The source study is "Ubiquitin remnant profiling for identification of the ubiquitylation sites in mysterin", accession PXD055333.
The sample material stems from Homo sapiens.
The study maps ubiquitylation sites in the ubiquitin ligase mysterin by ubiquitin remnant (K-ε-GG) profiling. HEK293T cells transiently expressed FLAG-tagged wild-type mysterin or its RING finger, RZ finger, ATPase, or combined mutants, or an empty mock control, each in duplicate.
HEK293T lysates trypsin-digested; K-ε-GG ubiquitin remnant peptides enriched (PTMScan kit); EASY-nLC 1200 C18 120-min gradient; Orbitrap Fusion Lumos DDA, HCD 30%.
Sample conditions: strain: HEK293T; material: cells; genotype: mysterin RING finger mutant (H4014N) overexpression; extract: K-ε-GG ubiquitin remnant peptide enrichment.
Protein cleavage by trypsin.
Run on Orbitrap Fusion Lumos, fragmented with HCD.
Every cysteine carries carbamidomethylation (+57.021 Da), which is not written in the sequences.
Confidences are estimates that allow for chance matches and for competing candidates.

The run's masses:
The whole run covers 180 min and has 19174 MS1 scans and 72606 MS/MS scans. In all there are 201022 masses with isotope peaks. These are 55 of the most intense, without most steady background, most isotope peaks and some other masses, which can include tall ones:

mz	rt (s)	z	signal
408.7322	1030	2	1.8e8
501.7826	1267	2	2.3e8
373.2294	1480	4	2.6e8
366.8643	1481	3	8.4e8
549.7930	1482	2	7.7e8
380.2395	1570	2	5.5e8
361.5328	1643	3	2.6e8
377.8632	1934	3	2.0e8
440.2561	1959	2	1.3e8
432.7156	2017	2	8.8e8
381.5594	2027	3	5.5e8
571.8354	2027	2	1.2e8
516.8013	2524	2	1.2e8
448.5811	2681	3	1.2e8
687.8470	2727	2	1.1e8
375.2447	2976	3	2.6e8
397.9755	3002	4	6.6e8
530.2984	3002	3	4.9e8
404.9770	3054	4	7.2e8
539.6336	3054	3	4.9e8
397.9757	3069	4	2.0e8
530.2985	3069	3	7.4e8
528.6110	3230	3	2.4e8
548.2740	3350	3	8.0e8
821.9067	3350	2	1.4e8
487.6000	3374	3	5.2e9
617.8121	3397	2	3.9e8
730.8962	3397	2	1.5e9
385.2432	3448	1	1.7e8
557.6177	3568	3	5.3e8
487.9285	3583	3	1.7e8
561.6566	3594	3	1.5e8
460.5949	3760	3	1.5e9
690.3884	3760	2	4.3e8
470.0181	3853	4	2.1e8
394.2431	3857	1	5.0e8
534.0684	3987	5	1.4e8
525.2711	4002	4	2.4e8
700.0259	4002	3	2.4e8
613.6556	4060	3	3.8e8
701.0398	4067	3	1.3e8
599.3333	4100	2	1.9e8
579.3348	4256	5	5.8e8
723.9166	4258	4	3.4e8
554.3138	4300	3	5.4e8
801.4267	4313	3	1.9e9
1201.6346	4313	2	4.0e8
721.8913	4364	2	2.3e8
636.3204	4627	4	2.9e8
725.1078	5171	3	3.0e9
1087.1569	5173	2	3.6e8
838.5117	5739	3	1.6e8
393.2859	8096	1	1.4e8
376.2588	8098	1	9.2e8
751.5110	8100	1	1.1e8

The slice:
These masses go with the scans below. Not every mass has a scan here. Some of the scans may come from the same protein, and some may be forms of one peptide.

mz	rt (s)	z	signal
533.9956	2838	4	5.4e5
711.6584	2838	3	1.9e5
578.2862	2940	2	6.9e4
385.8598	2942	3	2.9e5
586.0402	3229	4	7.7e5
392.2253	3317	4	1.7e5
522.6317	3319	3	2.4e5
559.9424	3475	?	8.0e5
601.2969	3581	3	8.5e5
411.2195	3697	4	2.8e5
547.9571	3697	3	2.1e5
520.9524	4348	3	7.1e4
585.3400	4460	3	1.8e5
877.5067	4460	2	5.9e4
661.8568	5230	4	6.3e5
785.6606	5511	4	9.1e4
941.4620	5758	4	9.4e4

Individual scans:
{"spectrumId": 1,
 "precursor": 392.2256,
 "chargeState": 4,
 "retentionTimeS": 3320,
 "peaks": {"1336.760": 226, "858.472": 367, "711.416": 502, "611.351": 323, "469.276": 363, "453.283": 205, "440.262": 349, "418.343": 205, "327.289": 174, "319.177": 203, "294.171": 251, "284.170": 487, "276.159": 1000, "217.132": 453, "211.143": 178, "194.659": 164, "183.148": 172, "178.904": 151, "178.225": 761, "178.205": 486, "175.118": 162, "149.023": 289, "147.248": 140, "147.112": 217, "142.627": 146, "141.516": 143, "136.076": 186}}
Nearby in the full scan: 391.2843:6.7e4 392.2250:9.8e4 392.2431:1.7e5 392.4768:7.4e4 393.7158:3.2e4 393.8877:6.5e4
Peak annotations: y1 at 147.112, y2 at 284.170, y4 at 440.262, y7 at 711.416, y8 at 858.472, b5 at 611.351, int. K(gg)PL at 453.283
First choice: TGK(gg)PLPFGTLGVHK [fairly high, 90%]
Source protein: DNA ligase 3 (LIG3, P49916)

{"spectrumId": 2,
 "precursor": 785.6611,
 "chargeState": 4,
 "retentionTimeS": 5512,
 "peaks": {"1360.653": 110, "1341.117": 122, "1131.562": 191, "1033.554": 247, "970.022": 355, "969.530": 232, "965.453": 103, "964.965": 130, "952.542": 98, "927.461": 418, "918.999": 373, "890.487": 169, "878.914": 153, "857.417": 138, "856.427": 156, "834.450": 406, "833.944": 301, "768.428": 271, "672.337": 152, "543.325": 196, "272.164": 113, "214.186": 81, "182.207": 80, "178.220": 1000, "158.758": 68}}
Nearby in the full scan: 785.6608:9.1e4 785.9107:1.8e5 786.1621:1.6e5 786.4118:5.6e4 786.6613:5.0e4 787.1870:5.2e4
Peak annotations: y13++ at 768.428, y14++ at 833.944, y15++ at 890.487, y16++ at 918.999, y17++ at 969.530, y19++ at 1033.554, b7 at 856.427, b8 at 927.461, b10 at 1131.562, b13 at 1360.653, y14++ iso1 at 834.450
First choice: KPLECLDAFGATGIMGLQWAK(gg)HLGNAVK [low, 55%]; or KPLECLDAFGATGIMGLQWAKHLGNAVK(gg) [very low, 35%]
Localization is not certain.
Source protein: tRNA (guanine(27)-N(2))-dimethyltransferase (TRMT1L, Q7Z2T5)

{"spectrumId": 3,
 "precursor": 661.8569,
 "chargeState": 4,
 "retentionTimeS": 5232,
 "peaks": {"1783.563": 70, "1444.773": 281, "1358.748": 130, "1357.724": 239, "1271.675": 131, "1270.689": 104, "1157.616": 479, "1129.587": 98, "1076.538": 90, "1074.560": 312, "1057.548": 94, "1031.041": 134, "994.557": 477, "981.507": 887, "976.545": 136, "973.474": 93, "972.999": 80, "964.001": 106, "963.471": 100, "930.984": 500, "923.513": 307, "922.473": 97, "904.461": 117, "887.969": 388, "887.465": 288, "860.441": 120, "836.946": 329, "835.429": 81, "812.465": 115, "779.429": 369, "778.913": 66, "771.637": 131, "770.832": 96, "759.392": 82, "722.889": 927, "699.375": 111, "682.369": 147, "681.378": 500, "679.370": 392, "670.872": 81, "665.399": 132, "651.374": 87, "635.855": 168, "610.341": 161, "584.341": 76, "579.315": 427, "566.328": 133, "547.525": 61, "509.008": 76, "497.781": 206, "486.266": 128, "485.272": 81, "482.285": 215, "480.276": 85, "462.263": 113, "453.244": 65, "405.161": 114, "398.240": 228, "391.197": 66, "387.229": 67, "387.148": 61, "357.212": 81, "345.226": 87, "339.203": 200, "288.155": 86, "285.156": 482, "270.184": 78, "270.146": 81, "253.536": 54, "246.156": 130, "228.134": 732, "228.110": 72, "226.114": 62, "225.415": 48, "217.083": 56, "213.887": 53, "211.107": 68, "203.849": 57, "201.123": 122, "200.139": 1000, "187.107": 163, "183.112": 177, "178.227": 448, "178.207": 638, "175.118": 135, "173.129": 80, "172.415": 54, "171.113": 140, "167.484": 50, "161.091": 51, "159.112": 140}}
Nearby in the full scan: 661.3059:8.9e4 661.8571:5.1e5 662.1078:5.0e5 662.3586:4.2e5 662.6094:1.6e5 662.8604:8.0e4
Peak annotations: y1 at 175.118, y2 at 246.156, y3 at 345.226, y4 at 482.285, y5 at 610.341, y6 at 681.378, y7 at 923.513, y7++ at 462.263, y8 at 994.557, y8++ at 497.781, y9 at 1157.616, y9++ at 579.315, y10 at 1270.689, y10++ at 635.855, y11 at 1357.724, y11++ at 679.370, y11+++ at 453.244, y12 at 1444.773, y12++ at 722.889, y13++ at 779.429, y14++ at 836.946, y15++ at 887.465, y16++ at 930.984, y17++ at 981.507, y18++ at 1031.041, y19++ at 1074.560, b2 at 228.134, b3 at 285.156, b4 at 398.240, b6 at 584.341, y16-NH3++ at 922.473, y17-NH3++ at 972.999, b2-NH3 at 211.107, b5-NH3 at 480.276, b6-H2O at 566.328, b7-H2O at 665.399, a2 at 200.139, int. VS-CO at 159.112, int. LG at 171.113, int. VT-CO at 173.129, int. VT-H2O at 183.112, int. VS at 187.107, int. VT at 201.123, int. TD at 217.083, int. SVT-H2O at 270.146, int. SVT at 288.155, int. GIVS at 357.212, int. TSTD at 405.161, y15++ iso1 at 887.969
First choice: NLGIVSVTSTDISSLYAK(gg)AQHVAR [high, 99%]
Source protein: tRNA (guanine(27)-N(2))-dimethyltransferase (TRMT1L, Q7Z2T5)

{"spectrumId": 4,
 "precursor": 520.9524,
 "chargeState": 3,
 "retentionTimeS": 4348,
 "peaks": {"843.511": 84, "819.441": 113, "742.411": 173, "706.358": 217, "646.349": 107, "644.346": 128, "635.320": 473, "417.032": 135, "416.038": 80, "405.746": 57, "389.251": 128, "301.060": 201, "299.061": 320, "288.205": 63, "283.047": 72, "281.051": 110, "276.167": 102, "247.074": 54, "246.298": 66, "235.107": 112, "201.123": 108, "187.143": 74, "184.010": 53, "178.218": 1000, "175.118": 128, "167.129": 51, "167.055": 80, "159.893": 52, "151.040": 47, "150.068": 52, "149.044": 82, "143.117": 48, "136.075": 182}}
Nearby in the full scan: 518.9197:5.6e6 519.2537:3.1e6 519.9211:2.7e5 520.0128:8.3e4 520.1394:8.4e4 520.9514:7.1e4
Peak annotations: y1 at 175.118, y2 at 276.167, y3 at 389.251, y5 at 635.320, y6 at 706.358, y7 at 819.441, b2 at 201.123, b6 at 742.411
First choice: VTK(gg)ALDLADMITR [high, 99%]
Source protein: DNA ligase 3 (LIG3, P49916)

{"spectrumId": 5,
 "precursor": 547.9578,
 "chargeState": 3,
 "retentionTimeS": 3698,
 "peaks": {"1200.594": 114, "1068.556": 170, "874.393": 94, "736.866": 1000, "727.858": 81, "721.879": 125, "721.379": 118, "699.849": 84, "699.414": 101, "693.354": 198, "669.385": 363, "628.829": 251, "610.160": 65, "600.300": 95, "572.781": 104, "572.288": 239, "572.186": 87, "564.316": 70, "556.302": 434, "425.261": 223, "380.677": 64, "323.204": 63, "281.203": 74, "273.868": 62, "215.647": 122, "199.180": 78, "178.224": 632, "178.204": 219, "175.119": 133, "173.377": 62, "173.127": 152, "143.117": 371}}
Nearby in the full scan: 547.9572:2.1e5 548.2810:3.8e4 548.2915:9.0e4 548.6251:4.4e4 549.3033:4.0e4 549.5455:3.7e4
Peak annotations: y1 at 175.119, y3 at 425.261, y4 at 556.302, y5 at 669.385, y9 at 1068.556, y10++ at 600.300, y11++ at 721.379, b7 at 874.393, b10-NH3 at 1200.594, a2 at 173.127, y11++ iso1 at 721.879
First choice: VTK(gg)MDANVLMHLR [high, 99%]
Source protein: tRNA (guanine(27)-N(2))-dimethyltransferase (TRMT1L, Q7Z2T5)

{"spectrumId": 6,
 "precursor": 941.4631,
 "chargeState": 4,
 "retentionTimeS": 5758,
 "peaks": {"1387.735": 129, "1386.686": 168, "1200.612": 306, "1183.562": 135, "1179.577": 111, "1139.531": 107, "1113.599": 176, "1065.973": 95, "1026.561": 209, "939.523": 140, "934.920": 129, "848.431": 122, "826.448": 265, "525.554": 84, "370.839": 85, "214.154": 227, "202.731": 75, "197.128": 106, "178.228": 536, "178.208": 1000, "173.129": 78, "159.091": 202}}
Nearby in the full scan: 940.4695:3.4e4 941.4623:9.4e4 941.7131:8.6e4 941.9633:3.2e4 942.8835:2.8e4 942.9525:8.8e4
Peak annotations: y7 at 826.448, y8 at 939.523, y9 at 1026.561, y10 at 1113.599, y11 at 1200.612, y12 at 1386.686, b21-H2O++ at 1179.577, a2 at 214.154, imm W at 159.091
First choice: QLPCNCHGSMPGK(gg)TAIELGPLWSSSLFNTGFLK selected as M+1 [low, 60%]
Source protein: tRNA (guanine(27)-N(2))-dimethyltransferase (TRMT1L, Q7Z2T5), if the peptide is right

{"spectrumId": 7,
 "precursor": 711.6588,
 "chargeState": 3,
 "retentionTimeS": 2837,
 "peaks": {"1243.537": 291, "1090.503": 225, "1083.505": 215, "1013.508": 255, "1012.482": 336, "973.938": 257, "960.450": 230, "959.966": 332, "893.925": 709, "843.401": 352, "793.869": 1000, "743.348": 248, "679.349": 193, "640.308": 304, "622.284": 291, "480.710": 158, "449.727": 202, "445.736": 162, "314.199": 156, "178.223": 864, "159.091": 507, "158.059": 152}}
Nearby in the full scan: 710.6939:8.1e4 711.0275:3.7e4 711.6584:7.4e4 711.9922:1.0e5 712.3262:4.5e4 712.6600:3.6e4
Peak annotations: y8++ at 449.727, y10 at 1012.482, y11 at 1083.505, y12 at 1243.537, y12++ at 622.284, y13++ at 743.348, y14++ at 793.869, y15++ at 843.401, y16++ at 893.925, y17++ at 973.938, imm W at 159.091
First choice: WCTVTK(gg)CAGGHDDATLAR [high, 99%]
Source protein: DNA ligase 3 (LIG3, P49916)

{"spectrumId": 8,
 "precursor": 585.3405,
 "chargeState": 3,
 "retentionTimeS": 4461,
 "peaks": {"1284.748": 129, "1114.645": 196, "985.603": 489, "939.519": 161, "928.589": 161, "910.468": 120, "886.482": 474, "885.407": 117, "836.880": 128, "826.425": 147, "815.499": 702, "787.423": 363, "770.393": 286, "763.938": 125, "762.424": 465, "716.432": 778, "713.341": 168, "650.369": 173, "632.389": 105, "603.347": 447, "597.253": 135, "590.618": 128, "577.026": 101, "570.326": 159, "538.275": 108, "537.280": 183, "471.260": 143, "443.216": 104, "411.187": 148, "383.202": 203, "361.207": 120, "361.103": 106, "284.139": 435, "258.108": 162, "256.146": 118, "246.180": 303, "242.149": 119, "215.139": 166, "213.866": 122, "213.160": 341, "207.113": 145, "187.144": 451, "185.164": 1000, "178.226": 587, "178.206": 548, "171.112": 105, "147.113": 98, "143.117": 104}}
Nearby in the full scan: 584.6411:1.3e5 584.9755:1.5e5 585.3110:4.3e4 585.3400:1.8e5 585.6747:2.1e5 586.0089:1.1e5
Peak annotations: y1 at 147.113, y2 at 246.180, y3 at 361.207, y4 at 603.347, y5 at 716.432, y6 at 815.499, y7 at 928.589, y8 at 985.603, y9 at 1114.645, y11 at 1284.748, b2 at 213.160, b8 at 826.425, b9 at 939.519, y13-H2O++ at 762.424, a2 at 185.164, int. GL-CO at 143.117, int. GL at 171.112, int. IQ at 242.149, int. QE at 258.108, int. LK(gg)D at 471.260, int. VLK(gg)D at 570.326
First choice: VIQEGLEGLVLK(gg)DVK [high, 99%]
Source protein: DNA ligase 3 (LIG3, P49916)

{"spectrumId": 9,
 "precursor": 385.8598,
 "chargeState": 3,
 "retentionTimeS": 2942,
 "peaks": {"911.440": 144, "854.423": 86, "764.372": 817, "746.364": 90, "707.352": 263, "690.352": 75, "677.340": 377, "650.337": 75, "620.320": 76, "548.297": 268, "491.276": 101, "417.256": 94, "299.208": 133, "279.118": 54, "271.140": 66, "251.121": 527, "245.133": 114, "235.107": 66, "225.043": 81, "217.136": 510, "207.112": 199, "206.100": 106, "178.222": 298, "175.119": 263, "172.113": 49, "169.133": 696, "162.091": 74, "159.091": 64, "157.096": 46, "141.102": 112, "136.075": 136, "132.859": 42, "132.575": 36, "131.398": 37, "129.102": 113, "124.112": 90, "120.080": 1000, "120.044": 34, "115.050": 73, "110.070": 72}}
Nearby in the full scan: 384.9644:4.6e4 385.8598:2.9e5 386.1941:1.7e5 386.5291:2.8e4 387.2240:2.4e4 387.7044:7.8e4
Peak annotations: y1 at 175.119, y2 at 417.256, y3 at 548.297, y4 at 677.340, y5 at 764.372, y6 at 911.440, b2 at 245.133, y5-H2O at 746.364, a2 at 217.136, int. FS-CO at 207.112, int. FS at 235.107, int. MF-CO at 251.121, int. MF at 279.118, imm F at 120.080
First choice: IMFSEMK(gg)R [high, 99%]
Source protein: DNA ligase 3 (LIG3, P49916)

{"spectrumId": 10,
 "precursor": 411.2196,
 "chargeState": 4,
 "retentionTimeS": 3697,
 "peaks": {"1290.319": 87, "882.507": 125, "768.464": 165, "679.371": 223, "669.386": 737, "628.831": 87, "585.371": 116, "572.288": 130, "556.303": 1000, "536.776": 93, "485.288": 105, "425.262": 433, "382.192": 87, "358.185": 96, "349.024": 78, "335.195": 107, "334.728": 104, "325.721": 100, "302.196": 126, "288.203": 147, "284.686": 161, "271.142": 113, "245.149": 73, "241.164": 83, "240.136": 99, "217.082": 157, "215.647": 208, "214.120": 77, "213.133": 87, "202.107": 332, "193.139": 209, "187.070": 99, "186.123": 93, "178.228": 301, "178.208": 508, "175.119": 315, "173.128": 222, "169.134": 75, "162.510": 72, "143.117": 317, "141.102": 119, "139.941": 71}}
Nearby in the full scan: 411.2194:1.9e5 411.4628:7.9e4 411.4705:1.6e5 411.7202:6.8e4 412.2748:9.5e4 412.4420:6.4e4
The same neutral mass as scan 5, at another charge and at about the same time. The peaks in common include scan 5's y1, y3, y4 and y5.
Peak annotations: y1 at 175.119, y2 at 288.203, y3 at 425.262, y3++ at 213.133, y4 at 556.303, y5 at 669.386, y5++ at 335.195, y6 at 768.464, y7 at 882.507, a2 at 173.128, int. NV-CO at 186.123, int. DA at 187.070, int. NV at 214.120, int. LMH at 382.192
First choice: VTK(gg)MDANVLMHLR [high, 99%]
Source protein: tRNA (guanine(27)-N(2))-dimethyltransferase (TRMT1L, Q7Z2T5)

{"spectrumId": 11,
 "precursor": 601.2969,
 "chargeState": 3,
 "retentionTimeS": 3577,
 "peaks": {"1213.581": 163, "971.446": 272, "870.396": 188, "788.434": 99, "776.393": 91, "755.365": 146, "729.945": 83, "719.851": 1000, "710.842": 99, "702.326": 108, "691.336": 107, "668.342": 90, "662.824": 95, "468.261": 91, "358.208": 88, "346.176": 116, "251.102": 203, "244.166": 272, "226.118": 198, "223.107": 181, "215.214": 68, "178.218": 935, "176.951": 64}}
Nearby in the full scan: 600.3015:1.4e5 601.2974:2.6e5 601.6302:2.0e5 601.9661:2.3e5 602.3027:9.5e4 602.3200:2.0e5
Peak annotations: y2 at 244.166, y3 at 358.208, y5 at 668.342, y6 at 755.365, y7 at 870.396, y8 at 971.446, y9 at 1213.581, y11++ at 719.851, y12++ at 776.393, b2 at 251.102, y11-H2O++ at 710.842, b3-H2O at 346.176, a2 at 223.107, int. PQ at 226.118
First choice: YSIPQK(gg)TDSYFNPK [high, 99%]
Source protein: tRNA (guanine(27)-N(2))-dimethyltransferase (TRMT1L, Q7Z2T5)

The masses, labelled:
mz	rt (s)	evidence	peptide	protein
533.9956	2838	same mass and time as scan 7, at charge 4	WCTVTK(gg)CAGGHDDATLAR	LIG3
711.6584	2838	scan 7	WCTVTK(gg)CAGGHDDATLAR	LIG3
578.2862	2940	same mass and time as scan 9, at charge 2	IMFSEMK(gg)R	LIG3
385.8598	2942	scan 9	IMFSEMK(gg)R	LIG3
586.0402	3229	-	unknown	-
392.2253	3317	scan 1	TGK(gg)PLPFGTLGVHK	LIG3
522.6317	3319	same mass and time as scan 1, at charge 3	TGK(gg)PLPFGTLGVHK	LIG3
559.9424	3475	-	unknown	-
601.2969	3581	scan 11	YSIPQK(gg)TDSYFNPK	TRMT1L
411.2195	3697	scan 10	VTK(gg)MDANVLMHLR	TRMT1L
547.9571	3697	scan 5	VTK(gg)MDANVLMHLR	TRMT1L
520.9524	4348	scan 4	VTK(gg)ALDLADMITR	LIG3
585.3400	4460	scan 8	VIQEGLEGLVLK(gg)DVK	LIG3
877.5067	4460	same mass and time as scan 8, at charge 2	VIQEGLEGLVLK(gg)DVK	LIG3
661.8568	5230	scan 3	NLGIVSVTSTDISSLYAK(gg)AQHVAR	TRMT1L
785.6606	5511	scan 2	KPLECLDAFGATGIMGLQWAK(gg)HLGNAVK (site uncertain)	TRMT1L
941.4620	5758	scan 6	QLPCNCHGSMPGK(gg)TAIELGPLWSSSLFNTGFLK selected as M+1 (uncertain)	TRMT1L, if the peptide is right

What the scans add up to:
- Scans 1, 4, 7, 8 and 9: 5 peptides of DNA ligase 3 (LIG3, P49916). These scans cover residues 568-581, 628-663 and 723-740 of its 1009 residues.
- Scans 2, 3, 5, 10 and 11: 4 peptides of tRNA (guanine(27)-N(2))-dimethyltransferase (TRMT1L, Q7Z2T5). These scans cover residues 242-255, 275-302, 353-365 and 391-414 of its 733 residues. Scan 6 may belong here too.